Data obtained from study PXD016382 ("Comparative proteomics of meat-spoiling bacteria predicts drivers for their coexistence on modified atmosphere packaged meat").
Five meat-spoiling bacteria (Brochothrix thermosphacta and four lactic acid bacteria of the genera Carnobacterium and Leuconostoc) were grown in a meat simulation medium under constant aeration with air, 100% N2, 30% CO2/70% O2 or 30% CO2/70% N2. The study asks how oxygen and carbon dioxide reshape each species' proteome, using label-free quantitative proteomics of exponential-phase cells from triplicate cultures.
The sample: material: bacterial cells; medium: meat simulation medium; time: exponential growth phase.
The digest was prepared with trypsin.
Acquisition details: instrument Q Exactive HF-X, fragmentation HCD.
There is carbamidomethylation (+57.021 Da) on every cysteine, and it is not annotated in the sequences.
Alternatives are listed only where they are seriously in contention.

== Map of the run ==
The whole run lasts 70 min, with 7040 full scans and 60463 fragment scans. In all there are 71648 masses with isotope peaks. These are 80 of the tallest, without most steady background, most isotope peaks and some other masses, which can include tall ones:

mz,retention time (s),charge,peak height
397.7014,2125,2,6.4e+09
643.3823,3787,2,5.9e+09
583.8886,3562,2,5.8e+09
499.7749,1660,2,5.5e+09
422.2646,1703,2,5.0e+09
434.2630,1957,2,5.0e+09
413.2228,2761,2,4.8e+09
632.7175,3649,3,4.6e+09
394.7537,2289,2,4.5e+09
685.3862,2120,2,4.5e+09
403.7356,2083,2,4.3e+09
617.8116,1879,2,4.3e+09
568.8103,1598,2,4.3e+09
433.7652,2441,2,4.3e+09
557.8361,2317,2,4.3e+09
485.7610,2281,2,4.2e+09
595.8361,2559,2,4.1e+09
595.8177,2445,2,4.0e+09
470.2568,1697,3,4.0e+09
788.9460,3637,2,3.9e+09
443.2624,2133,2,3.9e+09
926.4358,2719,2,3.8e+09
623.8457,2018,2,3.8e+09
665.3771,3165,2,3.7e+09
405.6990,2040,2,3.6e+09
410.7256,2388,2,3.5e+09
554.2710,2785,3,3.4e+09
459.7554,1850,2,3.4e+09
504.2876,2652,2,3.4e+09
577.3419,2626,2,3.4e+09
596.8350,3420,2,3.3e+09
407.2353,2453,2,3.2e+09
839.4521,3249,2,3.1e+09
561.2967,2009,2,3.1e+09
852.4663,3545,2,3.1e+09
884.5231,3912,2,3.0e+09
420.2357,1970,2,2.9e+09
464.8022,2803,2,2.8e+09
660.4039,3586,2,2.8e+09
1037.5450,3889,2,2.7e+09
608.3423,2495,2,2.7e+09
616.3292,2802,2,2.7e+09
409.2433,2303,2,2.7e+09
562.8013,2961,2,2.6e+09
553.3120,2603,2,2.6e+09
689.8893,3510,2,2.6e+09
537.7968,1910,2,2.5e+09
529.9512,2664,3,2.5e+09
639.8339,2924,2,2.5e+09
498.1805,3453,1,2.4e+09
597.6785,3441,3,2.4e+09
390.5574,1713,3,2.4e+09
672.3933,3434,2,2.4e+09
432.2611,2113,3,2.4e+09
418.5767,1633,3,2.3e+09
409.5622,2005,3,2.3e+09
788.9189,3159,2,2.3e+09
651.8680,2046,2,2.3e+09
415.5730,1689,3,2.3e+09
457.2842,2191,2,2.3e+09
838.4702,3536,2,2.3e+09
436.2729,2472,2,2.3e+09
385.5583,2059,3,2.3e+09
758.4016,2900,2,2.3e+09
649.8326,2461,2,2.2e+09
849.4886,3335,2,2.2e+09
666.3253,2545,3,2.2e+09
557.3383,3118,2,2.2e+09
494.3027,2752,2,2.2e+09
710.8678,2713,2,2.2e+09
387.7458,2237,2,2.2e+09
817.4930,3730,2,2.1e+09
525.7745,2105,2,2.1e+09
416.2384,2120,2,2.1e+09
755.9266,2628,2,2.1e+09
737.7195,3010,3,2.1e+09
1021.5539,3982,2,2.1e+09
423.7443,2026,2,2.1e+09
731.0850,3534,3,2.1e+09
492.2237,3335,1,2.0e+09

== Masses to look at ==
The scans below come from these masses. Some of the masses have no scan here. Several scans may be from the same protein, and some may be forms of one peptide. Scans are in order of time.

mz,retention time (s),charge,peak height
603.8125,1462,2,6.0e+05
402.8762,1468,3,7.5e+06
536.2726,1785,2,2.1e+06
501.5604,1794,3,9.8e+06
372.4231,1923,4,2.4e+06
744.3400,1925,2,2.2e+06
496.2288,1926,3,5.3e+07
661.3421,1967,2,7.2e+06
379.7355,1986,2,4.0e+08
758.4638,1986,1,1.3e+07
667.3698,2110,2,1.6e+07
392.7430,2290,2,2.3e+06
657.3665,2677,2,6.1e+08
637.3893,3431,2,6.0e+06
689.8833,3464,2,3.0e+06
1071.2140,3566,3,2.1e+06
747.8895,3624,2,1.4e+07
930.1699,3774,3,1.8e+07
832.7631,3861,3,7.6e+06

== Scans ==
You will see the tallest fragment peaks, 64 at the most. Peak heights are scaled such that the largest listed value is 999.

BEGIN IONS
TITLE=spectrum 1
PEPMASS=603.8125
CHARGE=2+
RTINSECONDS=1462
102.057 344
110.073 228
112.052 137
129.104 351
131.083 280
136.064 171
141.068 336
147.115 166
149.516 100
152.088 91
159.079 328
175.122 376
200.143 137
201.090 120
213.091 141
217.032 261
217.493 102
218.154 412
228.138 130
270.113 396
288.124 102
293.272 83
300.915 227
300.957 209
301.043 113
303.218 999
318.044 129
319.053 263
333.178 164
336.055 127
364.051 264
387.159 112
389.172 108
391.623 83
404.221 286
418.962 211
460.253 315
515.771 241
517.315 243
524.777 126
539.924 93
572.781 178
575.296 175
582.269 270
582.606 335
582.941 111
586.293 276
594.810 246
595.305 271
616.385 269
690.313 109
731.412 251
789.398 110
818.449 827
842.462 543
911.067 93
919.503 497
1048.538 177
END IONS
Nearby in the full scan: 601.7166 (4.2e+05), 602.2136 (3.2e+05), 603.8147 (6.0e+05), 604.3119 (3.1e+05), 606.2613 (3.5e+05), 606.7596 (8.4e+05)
Call: GTETSDVVDKR, secure, 99%
From: Guanylate kinase (gmk, A0A1D2LYA5)
What each peak is: 175.122 is y1 | 303.218 is y2 | 517.315 is y4 | 616.385 is y5 | 731.412 is y6 | 818.449 is y7 | 919.503 is y8 | 460.253 is y8^2 | 1048.538 is y9 | 524.777 is y9^2 | 575.296 is y10^2 | 159.079 is b2 | 288.124 is b3 | 389.172 is b4 | 690.313 is b7 | 515.771 is y9-H2O^2 | 141.068 is b2-H2O | 270.113 is b3-H2O | 131.083 is a2 | 594.810 is parent-H2O^2 | 595.305 is parent-NH3^2 | 102.057 is immonium E

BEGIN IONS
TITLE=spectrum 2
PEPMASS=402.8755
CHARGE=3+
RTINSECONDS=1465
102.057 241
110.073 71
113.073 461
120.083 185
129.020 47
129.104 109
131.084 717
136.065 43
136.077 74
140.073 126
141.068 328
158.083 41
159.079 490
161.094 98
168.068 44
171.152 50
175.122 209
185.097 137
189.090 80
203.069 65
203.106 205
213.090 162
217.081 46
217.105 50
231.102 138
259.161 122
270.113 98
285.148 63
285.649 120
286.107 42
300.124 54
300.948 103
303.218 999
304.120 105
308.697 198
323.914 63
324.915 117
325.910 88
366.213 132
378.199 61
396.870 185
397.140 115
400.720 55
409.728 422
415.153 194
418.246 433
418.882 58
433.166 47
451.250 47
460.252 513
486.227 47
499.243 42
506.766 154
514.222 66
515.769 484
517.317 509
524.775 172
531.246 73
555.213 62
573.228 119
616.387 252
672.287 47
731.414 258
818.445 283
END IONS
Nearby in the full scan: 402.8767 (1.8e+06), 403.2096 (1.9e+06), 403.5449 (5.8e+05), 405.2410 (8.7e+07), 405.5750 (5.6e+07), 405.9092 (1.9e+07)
The same neutral mass as scan 1, at another charge and at about the same time. Recurring here: scan 1's y1, y2, y4, y5, y6, y7, y8^2 and y9^2.
Call: GTETSDVVDKR, secure, 99%
From: Guanylate kinase (gmk, A0A1D2LYA5)
What each peak is: 175.122 is y1 | 303.218 is y2 | 418.246 is y3 | 517.317 is y4 | 259.161 is y4^2 | 616.387 is y5 | 308.697 is y5^2 | 731.414 is y6 | 366.213 is y6^2 | 818.445 is y7 | 409.728 is y7^2 | 460.252 is y8^2 | 524.775 is y9^2 | 159.079 is b2 | 400.720 is y7-H2O^2 | 451.250 is y8-H2O^2 | 515.769 is y9-H2O^2 | 141.068 is b2-H2O | 270.113 is b3-H2O | 573.228 is b6-H2O | 672.287 is b7-H2O | 131.084 is a2 | 396.870 is parent-H2O^3 | 161.094 is int(TS-CO) | 189.090 is int(TS) | 203.069 is int(SD) | 203.106 is int(TE-CO) | 213.090 is int(TE-H2O) | 231.102 is int(TE) | 286.107 is int(TSD-H2O) | 304.120 is int(TSD) | 102.057 is immonium E

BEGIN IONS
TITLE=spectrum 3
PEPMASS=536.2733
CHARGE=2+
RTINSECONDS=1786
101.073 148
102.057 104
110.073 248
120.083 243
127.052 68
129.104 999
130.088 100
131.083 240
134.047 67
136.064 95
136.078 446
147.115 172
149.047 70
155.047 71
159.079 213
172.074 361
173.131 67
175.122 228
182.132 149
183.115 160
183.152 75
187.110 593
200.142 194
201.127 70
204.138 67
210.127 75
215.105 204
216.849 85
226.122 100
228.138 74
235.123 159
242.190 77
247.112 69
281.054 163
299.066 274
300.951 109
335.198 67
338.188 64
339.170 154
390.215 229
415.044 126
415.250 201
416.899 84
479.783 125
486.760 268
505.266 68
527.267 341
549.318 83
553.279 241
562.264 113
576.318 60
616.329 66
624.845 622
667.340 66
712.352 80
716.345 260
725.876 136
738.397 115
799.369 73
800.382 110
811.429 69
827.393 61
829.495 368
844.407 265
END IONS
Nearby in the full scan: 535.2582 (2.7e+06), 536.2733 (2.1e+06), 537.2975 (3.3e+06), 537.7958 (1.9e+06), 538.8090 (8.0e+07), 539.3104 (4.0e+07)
Call: QVQYYGTGR, secure, 99%
From: Small ribosomal subunit protein uS9 (rpsI, A0A1D2KUU8)
What each peak is: 175.122 is y1 | 390.215 is y4 | 553.279 is y5 | 716.345 is y6 | 844.407 is y7 | 228.138 is b2 | 210.127 is b2-H2O | 338.188 is b3-H2O | 339.170 is b3-NH3 | 101.073 is a1 | 200.142 is a2 | 527.267 is parent-H2O^2 | 136.078 is immonium Y

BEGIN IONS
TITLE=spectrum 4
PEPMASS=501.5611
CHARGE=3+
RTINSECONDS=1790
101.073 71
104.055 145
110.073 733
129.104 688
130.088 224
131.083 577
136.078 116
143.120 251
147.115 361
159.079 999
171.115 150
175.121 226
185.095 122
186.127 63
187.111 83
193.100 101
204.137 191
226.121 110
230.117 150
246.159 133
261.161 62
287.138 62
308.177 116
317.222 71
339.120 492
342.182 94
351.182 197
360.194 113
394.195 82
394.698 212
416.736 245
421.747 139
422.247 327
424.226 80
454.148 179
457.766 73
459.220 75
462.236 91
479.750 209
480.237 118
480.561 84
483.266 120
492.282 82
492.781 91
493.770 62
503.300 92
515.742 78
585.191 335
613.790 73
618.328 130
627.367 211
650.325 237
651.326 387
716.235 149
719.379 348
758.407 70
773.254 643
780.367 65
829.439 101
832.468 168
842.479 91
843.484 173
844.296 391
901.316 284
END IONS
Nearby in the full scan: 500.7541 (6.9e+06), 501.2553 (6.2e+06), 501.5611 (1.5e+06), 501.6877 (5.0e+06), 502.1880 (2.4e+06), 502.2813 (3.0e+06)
Call: M(+15.99)ETAHHEIEMMK, probable, 90%
From: Guanylate kinase (gmk, A0A1D2LYA5)
What each peak is: 147.115 is y1 | 651.326 is y5 | 780.367 is y6 | 459.220 is y7^2 | 613.790 is y10^2 | 129.104 is y1-H2O | 130.088 is y1-NH3 | 104.055 is immonium M | 110.073 is immonium H

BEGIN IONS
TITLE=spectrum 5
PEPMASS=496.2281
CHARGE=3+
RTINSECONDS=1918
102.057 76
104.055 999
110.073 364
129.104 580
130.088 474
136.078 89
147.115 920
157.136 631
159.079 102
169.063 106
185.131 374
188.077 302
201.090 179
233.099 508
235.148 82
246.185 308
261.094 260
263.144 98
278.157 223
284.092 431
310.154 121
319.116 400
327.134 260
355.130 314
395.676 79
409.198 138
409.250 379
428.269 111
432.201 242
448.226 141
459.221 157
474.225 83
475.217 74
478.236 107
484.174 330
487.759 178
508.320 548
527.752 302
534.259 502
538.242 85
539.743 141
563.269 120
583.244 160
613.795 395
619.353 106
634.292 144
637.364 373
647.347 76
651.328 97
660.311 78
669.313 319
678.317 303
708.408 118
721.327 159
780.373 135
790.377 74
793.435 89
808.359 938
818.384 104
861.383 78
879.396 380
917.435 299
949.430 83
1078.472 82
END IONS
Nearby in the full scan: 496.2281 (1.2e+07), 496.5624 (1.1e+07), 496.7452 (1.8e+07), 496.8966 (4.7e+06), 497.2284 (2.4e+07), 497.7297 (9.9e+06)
Relative to scan 4, the neutral mass is about 16.00 Da lighter. Shared peaks include that scan's y1, y5, y6, y7^2 and y10^2.
Call: METAHHEIEMMK, secure, 99%
From: Guanylate kinase (gmk, A0A1D2LYA5)
What each peak is: 147.115 is y1 | 278.157 is y2 | 409.198 is y3 | 538.242 is y4 | 651.328 is y5 | 780.373 is y6 | 917.435 is y7 | 459.221 is y7^2 | 527.752 is y8^2 | 563.269 is y9^2 | 613.795 is y10^2 | 678.317 is y11^2 | 261.094 is b2 | 949.430 is b8 | 475.217 is b8^2 | 1078.472 is b9 | 539.743 is b9^2 | 129.104 is y1-H2O | 130.088 is y1-NH3 | 669.313 is y11-H2O^2 | 233.099 is a2 | 310.154 is int(TAH) | 102.057 is immonium E | 104.055 is immonium M | 110.073 is immonium H
Likely interfering peptide: LASSGEWDK, 2+, precursor 496.75. Ions: 185.131 is b2 | 448.226 is y3 | 634.292 is y5 | 721.327 is y6 | 808.359 is y7 | 879.396 is y8

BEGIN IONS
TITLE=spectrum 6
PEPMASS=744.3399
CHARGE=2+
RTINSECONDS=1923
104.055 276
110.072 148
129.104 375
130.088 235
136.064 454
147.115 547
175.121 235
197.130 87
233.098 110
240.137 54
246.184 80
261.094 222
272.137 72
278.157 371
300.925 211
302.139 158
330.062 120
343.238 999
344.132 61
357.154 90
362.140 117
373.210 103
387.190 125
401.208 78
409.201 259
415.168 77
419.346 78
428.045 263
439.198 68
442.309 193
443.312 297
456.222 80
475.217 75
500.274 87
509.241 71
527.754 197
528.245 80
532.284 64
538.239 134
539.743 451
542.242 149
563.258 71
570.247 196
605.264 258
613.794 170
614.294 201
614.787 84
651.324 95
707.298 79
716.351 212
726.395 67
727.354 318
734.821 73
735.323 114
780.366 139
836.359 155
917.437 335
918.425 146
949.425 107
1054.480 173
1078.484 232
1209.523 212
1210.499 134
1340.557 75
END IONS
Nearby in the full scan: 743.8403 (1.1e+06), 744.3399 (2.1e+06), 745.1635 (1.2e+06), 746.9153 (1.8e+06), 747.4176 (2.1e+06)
Call: METAHHEIEMMK selected as M+1, secure, 99%
From: Guanylate kinase (gmk, A0A1D2LYA5)
What each peak is: 147.115 is y1 | 278.157 is y2 | 409.201 is y3 | 538.239 is y4 | 651.324 is y5 | 780.366 is y6 | 917.437 is y7 | 1054.480 is y8 | 527.754 is y8^2 | 563.258 is y9^2 | 613.794 is y10^2 | 261.094 is b2 | 362.140 is b3 | 570.247 is b5 | 707.298 is b6 | 836.359 is b7 | 949.425 is b8 | 475.217 is b8^2 | 1078.484 is b9 | 539.743 is b9^2 | 1209.523 is b10 | 605.264 is b10^2 | 1340.557 is b11 | 129.104 is y1-H2O | 130.088 is y1-NH3 | 344.132 is b3-H2O | 415.168 is b4-H2O | 233.098 is a2 | 542.242 is a5 | 734.821 is parent-H2O^2 | 735.323 is parent-NH3^2 | 302.139 is int(ETA) | 439.198 is int(ETAH) | 509.241 is int(HEIE) | 104.055 is immonium M | 110.072 is immonium H | 614.294 is y10^2 iso1

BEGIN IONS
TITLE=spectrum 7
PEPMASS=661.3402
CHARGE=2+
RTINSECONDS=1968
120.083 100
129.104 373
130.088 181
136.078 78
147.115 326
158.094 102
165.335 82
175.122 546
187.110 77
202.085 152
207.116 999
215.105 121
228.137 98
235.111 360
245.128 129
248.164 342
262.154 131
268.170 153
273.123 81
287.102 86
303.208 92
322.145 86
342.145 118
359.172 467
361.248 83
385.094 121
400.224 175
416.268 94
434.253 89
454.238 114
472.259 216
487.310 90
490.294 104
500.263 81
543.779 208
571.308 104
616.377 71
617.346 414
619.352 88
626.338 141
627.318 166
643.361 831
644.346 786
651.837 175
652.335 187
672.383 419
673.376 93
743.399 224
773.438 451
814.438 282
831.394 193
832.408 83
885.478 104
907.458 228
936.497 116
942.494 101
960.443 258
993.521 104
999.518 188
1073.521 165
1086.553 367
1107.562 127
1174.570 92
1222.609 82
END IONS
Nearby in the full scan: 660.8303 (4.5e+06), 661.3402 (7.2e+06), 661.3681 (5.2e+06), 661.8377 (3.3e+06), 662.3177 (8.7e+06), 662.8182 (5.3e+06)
Call: VDGGGYTGQAGAIR, secure, 99%
From: Small ribosomal subunit protein uS9 (rpsI, A0A1D2KUU8)
What each peak is: 175.122 is y1 | 416.268 is y4 | 487.310 is y5 | 672.383 is y7 | 773.438 is y8 | 936.497 is y9 | 993.521 is y10 | 1107.562 is y12 | 1222.609 is y13 | 215.105 is b2 | 158.094 is y1-NH3 | 187.110 is a2 | 652.335 is parent-H2O^2 | 136.078 is immonium Y

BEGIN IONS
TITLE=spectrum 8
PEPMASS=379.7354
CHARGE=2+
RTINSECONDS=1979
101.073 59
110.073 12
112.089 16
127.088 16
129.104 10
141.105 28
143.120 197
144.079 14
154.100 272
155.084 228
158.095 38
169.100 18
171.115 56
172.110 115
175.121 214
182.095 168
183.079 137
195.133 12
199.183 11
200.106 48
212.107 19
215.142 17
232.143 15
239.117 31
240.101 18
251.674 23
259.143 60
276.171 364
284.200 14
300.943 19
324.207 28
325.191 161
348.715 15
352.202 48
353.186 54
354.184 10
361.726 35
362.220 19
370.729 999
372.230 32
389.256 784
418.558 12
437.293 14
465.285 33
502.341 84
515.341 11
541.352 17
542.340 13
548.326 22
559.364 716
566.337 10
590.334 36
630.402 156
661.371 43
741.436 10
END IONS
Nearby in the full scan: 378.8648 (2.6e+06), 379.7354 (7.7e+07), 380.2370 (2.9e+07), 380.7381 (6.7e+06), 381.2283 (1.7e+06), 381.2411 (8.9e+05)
Call: QAGLLTR, secure, 99%
From: Small ribosomal subunit protein uS9 (rpsI, A0A1D2KUU8)
What each peak is: 175.121 is y1 | 276.171 is y2 | 389.256 is y3 | 502.341 is y4 | 251.674 is y4^2 | 559.364 is y5 | 630.402 is y6 | 200.106 is b2 | 158.095 is y1-NH3 | 259.143 is y2-NH3 | 372.230 is y3-NH3 | 541.352 is y5-H2O | 542.340 is y5-NH3 | 182.095 is b2-H2O | 183.079 is b2-NH3 | 239.117 is b3-H2O | 240.101 is b3-NH3 | 352.202 is b4-H2O | 353.186 is b4-NH3 | 465.285 is b5-H2O | 566.337 is b6-H2O | 101.073 is a1 | 172.110 is a2 | 370.729 is parent-H2O^2 | 143.120 is int(GL-CO) | 171.115 is int(GL) | 215.142 is int(LT) | 284.200 is int(GLL) | 112.089 is immonium R-NH3

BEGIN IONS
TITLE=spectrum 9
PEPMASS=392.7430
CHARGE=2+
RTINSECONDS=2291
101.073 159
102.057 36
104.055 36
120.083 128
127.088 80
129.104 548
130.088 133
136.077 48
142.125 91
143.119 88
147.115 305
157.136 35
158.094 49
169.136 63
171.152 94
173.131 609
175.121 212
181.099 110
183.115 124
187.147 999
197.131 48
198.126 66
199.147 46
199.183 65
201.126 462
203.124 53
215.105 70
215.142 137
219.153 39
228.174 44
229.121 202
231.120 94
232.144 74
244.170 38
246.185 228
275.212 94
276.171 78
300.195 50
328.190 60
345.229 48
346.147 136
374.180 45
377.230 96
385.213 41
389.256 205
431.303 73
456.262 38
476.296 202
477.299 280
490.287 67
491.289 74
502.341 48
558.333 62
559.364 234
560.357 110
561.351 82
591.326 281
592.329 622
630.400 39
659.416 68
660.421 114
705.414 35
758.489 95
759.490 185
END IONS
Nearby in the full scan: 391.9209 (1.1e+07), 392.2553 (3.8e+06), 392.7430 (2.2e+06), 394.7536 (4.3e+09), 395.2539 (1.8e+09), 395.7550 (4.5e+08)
Call: (+26.02)-QAGLLTR, uncertain, 40%; alternatively other, uncertain, 60%
From: Small ribosomal subunit protein uS9 (rpsI, A0A1D2KUU8), if the peptide is right
What each peak is: 175.121 is y1 | 276.171 is y2 | 389.256 is y3 | 502.341 is y4 | 559.364 is y5 | 630.400 is y6 | 158.094 is y1-NH3 | 127.088 is a1 | 198.126 is a2 | 101.073 is immonium Q

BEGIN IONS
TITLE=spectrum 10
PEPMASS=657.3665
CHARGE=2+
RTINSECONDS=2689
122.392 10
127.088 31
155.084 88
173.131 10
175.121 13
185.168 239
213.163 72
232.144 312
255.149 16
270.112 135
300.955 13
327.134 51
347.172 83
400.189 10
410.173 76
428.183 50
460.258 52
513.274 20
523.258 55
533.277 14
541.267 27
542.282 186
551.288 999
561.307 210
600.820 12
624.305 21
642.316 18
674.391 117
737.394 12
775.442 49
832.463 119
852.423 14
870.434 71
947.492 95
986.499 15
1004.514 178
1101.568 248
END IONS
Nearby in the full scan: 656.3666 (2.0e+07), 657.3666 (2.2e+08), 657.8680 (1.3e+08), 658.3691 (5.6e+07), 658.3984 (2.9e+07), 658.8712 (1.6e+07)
Call: LVPGDGTITIN(+0.98)GR, secure, 99%
From: Small ribosomal subunit protein uS9 (rpsI, A0A1D2KUU8)
What each peak is: 175.121 is y1 | 232.144 is y2 | 347.172 is y3 | 460.258 is y4 | 561.307 is y5 | 674.391 is y6 | 775.442 is y7 | 832.463 is y8 | 947.492 is y9 | 1004.514 is y10 | 1101.568 is y11 | 551.288 is y11^2 | 600.820 is y12^2 | 213.163 is b2 | 986.499 is y10-H2O | 542.282 is y11-H2O^2 | 185.168 is a2 | 127.088 is int(PG-CO) | 155.084 is int(PG) | 270.112 is int(PGD) | 327.134 is int(PGDG) | 428.183 is int(PGDGT) | 541.267 is int(PGDGTI)

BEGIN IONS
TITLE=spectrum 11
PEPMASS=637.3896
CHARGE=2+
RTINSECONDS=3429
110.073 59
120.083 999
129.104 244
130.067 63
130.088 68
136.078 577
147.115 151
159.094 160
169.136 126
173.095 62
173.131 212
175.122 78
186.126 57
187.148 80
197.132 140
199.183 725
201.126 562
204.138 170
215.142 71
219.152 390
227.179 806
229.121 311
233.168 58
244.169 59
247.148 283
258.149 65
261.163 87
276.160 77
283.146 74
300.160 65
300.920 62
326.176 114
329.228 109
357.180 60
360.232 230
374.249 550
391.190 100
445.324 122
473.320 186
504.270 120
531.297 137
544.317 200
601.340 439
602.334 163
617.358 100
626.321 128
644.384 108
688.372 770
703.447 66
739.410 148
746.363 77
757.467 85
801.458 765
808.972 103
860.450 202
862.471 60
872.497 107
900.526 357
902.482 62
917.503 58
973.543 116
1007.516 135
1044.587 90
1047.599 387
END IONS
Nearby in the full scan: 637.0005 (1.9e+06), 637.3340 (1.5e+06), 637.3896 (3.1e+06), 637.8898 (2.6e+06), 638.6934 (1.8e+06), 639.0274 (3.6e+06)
Call: LLFVLSGPSGVGK, secure, 99%
From: Guanylate kinase (gmk, A0A1D2LYA5)
What each peak is: 147.115 is y1 | 204.138 is y2 | 360.232 is y4 | 544.317 is y6 | 601.340 is y7 | 688.372 is y8 | 801.458 is y9 | 900.526 is y10 | 1047.599 is y11 | 227.179 is b2 | 374.249 is b3 | 473.320 is b4 | 129.104 is y1-H2O | 130.088 is y1-NH3 | 186.126 is y2-H2O | 199.183 is a2 | 445.324 is a4 | 173.131 is int(LS-CO) | 201.126 is int(LS) | 219.152 is int(FV-CO) | 233.168 is int(LF-CO) | 247.148 is int(FV) | 258.149 is int(LSG) | 261.163 is int(LF) | 120.083 is immonium F

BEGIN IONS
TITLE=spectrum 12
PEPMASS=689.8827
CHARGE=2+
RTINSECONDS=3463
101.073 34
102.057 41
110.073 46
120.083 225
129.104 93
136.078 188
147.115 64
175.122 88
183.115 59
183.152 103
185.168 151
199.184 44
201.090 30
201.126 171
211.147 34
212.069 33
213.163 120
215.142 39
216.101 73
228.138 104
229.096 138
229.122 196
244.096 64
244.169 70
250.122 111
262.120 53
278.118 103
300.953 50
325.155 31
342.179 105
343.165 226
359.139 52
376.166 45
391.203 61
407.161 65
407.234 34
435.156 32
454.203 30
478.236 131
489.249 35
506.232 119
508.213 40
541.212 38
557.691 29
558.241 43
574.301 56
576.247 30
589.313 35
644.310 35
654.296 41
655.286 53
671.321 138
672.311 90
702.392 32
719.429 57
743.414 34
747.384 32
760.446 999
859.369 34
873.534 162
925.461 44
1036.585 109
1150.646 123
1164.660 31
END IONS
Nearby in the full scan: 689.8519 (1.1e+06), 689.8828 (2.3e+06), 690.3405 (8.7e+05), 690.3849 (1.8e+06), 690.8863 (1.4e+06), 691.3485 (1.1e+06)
Call: VENYIPFEVLR, secure, 99%
From: Small ribosomal subunit protein uS9 (rpsI, A0A1D2KUU8)
What each peak is: 175.122 is y1 | 760.446 is y6 | 873.534 is y7 | 1036.585 is y8 | 1150.646 is y9 | 229.122 is b2 | 343.165 is b3 | 506.232 is b4 | 743.414 is y6-NH3 | 325.155 is b3-H2O | 201.126 is a2 | 478.236 is a4 | 183.152 is int(IP-CO) | 185.168 is int(VL-CO) | 211.147 is int(IP) | 213.163 is int(VL) | 216.101 is int(EN-CO) | 244.096 is int(EN) | 250.122 is int(NY-CO) | 278.118 is int(NY) | 391.203 is int(NYI) | 407.161 is int(ENY) | 102.057 is immonium E | 120.083 is immonium F | 136.078 is immonium Y

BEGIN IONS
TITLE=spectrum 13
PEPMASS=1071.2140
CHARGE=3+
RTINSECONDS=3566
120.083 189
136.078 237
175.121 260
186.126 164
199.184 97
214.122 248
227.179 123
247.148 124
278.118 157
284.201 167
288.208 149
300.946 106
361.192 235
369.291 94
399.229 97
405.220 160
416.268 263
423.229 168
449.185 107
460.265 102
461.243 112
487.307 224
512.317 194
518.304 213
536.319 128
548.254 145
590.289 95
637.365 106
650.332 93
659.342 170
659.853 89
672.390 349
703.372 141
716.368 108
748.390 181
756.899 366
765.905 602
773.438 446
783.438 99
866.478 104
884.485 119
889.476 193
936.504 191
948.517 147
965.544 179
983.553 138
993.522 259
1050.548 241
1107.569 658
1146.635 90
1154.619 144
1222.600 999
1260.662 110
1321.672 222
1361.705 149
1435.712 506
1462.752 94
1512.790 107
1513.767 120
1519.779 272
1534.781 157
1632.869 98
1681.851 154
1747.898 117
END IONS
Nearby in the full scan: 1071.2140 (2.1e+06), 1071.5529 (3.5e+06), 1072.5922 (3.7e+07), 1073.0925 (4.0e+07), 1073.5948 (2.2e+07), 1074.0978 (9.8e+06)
Compared with scan 7, the neutral mass is about 1889.95 Da heavier. Recurring here: that scan's y4, y5, y7, y8, y9, y10, y12 and y13.
Call: QPLTLTETVGNYNVFVNVDGGGYTGQAGAIR, probable, 90%
From: Small ribosomal subunit protein uS9 (rpsI, A0A1D2KUU8)
What each peak is: 175.121 is y1 | 288.208 is y2 | 416.268 is y4 | 487.307 is y5 | 672.390 is y7 | 773.438 is y8 | 936.504 is y9 | 993.522 is y10 | 1050.548 is y11 | 1107.569 is y12 | 1222.600 is y13 | 1321.672 is y14 | 1435.712 is y15 | 1534.781 is y16 | 1681.851 is y17 | 783.438 is b7 | 884.485 is b8 | 983.553 is b9 | 1154.619 is b11 | 423.229 is b4-NH3 | 536.319 is b5-NH3 | 637.365 is b6-NH3 | 866.478 is b8-H2O | 965.544 is b9-H2O | 1512.790 is b14-H2O | 1513.767 is b14-NH3 | 186.126 is int(NV-CO) | 214.122 is int(NV) | 247.148 is int(VF) | 278.118 is int(NY) | 361.192 is int(NVF) | 449.185 is int(GNYN) | 460.265 is int(NVFV) | 120.083 is immonium F | 136.078 is immonium Y

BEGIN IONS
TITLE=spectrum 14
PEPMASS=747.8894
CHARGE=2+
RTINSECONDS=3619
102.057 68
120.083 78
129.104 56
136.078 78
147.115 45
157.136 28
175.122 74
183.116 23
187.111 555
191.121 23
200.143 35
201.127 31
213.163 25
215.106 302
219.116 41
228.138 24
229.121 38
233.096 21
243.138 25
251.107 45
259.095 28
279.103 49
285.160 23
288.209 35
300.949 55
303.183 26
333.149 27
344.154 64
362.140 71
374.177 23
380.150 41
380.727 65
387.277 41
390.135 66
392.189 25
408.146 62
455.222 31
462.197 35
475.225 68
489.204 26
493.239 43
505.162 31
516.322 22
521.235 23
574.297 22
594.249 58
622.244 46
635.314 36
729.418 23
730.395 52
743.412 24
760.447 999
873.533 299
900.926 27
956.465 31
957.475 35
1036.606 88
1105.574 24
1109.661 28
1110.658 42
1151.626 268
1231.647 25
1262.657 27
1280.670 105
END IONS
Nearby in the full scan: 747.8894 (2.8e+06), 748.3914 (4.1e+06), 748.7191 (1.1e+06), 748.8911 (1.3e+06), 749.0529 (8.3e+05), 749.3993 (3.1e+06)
Against scan 12, the neutral mass is about 116.01 Da heavier. Shared peaks include that scan's y1, y6, y7 and y8. Moved by the same mass: that scan's b4 to 622.244 (b5 here).
Call: DVEN(+0.98)YIPFEVLR, secure, 99%
From: Small ribosomal subunit protein uS9 (rpsI, A0A1D2KUU8)
What each peak is: 175.122 is y1 | 288.209 is y2 | 387.277 is y3 | 516.322 is y4 | 760.447 is y6 | 380.727 is y6^2 | 873.533 is y7 | 1036.606 is y8 | 1151.626 is y9 | 1280.670 is y10 | 215.106 is b2 | 344.154 is b3 | 622.244 is b5 | 1262.657 is y10-H2O | 187.111 is a2 | 594.249 is a5 | 201.127 is int(VE-CO) | 213.163 is int(VL) | 229.121 is int(VE) | 251.107 is int(N(+0.98)Y-CO) | 279.103 is int(N(+0.98)Y) | 374.177 is int(PFE) | 390.135 is int(EN(+0.98)Y-H2O) | 392.189 is int(N(+0.98)YI) | 408.146 is int(EN(+0.98)Y) | 521.235 is int(EN(+0.98)YI) | 102.057 is immonium E | 120.083 is immonium F | 136.078 is immonium Y

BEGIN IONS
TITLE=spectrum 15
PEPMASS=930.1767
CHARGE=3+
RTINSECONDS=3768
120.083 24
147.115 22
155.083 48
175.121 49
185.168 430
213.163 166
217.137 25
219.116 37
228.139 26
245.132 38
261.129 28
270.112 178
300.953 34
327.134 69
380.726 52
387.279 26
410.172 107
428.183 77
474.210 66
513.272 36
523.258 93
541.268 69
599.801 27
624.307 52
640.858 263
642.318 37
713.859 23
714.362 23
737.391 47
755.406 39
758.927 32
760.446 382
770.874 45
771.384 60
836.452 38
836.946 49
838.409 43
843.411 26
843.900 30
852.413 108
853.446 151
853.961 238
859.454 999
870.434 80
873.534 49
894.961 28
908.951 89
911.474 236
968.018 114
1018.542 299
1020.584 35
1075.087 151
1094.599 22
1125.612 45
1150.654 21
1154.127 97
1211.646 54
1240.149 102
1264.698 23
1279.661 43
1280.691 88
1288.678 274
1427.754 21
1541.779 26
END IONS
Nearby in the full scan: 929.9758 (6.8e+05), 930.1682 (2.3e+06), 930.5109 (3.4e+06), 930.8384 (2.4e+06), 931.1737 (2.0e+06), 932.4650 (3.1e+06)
Against scan 14, this peptide measures about 1293.74 Da heavier. The peaks in common include scan 14's y1, y3, y6, y6^2 and y7.
Call: LVPGDGTITIN(+0.98)GRDVENYIPFEVLR, probable, 90%
From: Small ribosomal subunit protein uS9 (rpsI, A0A1D2KUU8)
What each peak is: 175.121 is y1 | 387.279 is y3 | 760.446 is y6 | 380.726 is y6^2 | 873.534 is y7 | 1150.654 is y9 | 853.961 is y14^2 | 911.474 is y15^2 | 968.018 is y16^2 | 1018.542 is y17^2 | 1075.087 is y18^2 | 1125.612 is y19^2 | 1154.127 is y20^2 | 1211.646 is y21^2 | 1240.149 is y22^2 | 1288.678 is y23^2 | 859.454 is y23^3 | 213.163 is b2 | 755.406 is b15^2 | 1279.661 is y23-H2O^2 | 185.168 is a2 | 155.083 is int(PG) | 217.137 is int(PF-CO) | 245.132 is int(PF) | 270.112 is int(PGD) | 327.134 is int(PGDG) | 428.183 is int(PGDGT) | 541.268 is int(PGDGTI) | 120.083 is immonium F

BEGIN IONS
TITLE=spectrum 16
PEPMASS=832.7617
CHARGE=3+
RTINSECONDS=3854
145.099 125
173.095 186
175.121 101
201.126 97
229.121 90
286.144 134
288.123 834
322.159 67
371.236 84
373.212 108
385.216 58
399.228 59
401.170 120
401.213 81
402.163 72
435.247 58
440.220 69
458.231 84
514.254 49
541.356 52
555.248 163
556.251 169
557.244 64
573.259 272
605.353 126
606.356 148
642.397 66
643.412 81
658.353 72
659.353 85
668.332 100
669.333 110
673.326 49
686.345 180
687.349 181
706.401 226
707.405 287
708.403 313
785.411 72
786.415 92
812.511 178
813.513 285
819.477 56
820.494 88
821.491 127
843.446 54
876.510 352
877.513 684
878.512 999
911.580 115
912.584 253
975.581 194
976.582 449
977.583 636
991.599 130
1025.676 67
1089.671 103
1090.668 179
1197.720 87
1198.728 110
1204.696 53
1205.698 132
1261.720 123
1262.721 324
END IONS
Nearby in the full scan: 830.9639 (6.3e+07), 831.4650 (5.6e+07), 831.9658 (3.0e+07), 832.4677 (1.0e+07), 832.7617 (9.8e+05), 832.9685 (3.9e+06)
Call: no peptide assigned

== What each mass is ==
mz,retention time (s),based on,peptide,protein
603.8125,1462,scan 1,GTETSDVVDKR,gmk
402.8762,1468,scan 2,GTETSDVVDKR,gmk
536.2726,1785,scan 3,QVQYYGTGR,rpsI
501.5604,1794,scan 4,M(+15.99)ETAHHEIEMMK,gmk
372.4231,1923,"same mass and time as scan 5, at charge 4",METAHHEIEMMK,gmk
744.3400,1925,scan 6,METAHHEIEMMK selected as M+1,gmk
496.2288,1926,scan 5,METAHHEIEMMK,gmk
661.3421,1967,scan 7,VDGGGYTGQAGAIR,rpsI
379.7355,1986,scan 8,QAGLLTR,rpsI
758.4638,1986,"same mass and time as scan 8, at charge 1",QAGLLTR,rpsI
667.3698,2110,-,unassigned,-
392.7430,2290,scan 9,(+26.02)-QAGLLTR (only a guess),"rpsI, if the peptide is right"
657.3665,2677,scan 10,LVPGDGTITIN(+0.98)GR,rpsI
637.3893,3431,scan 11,LLFVLSGPSGVGK,gmk
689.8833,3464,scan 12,VENYIPFEVLR,rpsI
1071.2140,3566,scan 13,QPLTLTETVGNYNVFVNVDGGGYTGQAGAIR,rpsI
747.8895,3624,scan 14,DVEN(+0.98)YIPFEVLR,rpsI
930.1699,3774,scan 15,LVPGDGTITIN(+0.98)GRDVENYIPFEVLR,rpsI
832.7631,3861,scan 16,unassigned,-

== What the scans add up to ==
- Scans 1, 2, 4, 5, 6 and 11: 3 peptides of Guanylate kinase (gmk, A0A1D2LYA5). These scans cover residues 6-18 and 139-161 of its 206 residues.
- Scans 3, 7, 8, 10, 12, 13, 14 and 15: 8 peptides of Small ribosomal subunit protein uS9 (rpsI, A0A1D2KUU8). These scans cover residues 3-11, 21-45, 50-80 and 100-106 of its 130 residues. Scan 9 may belong here too.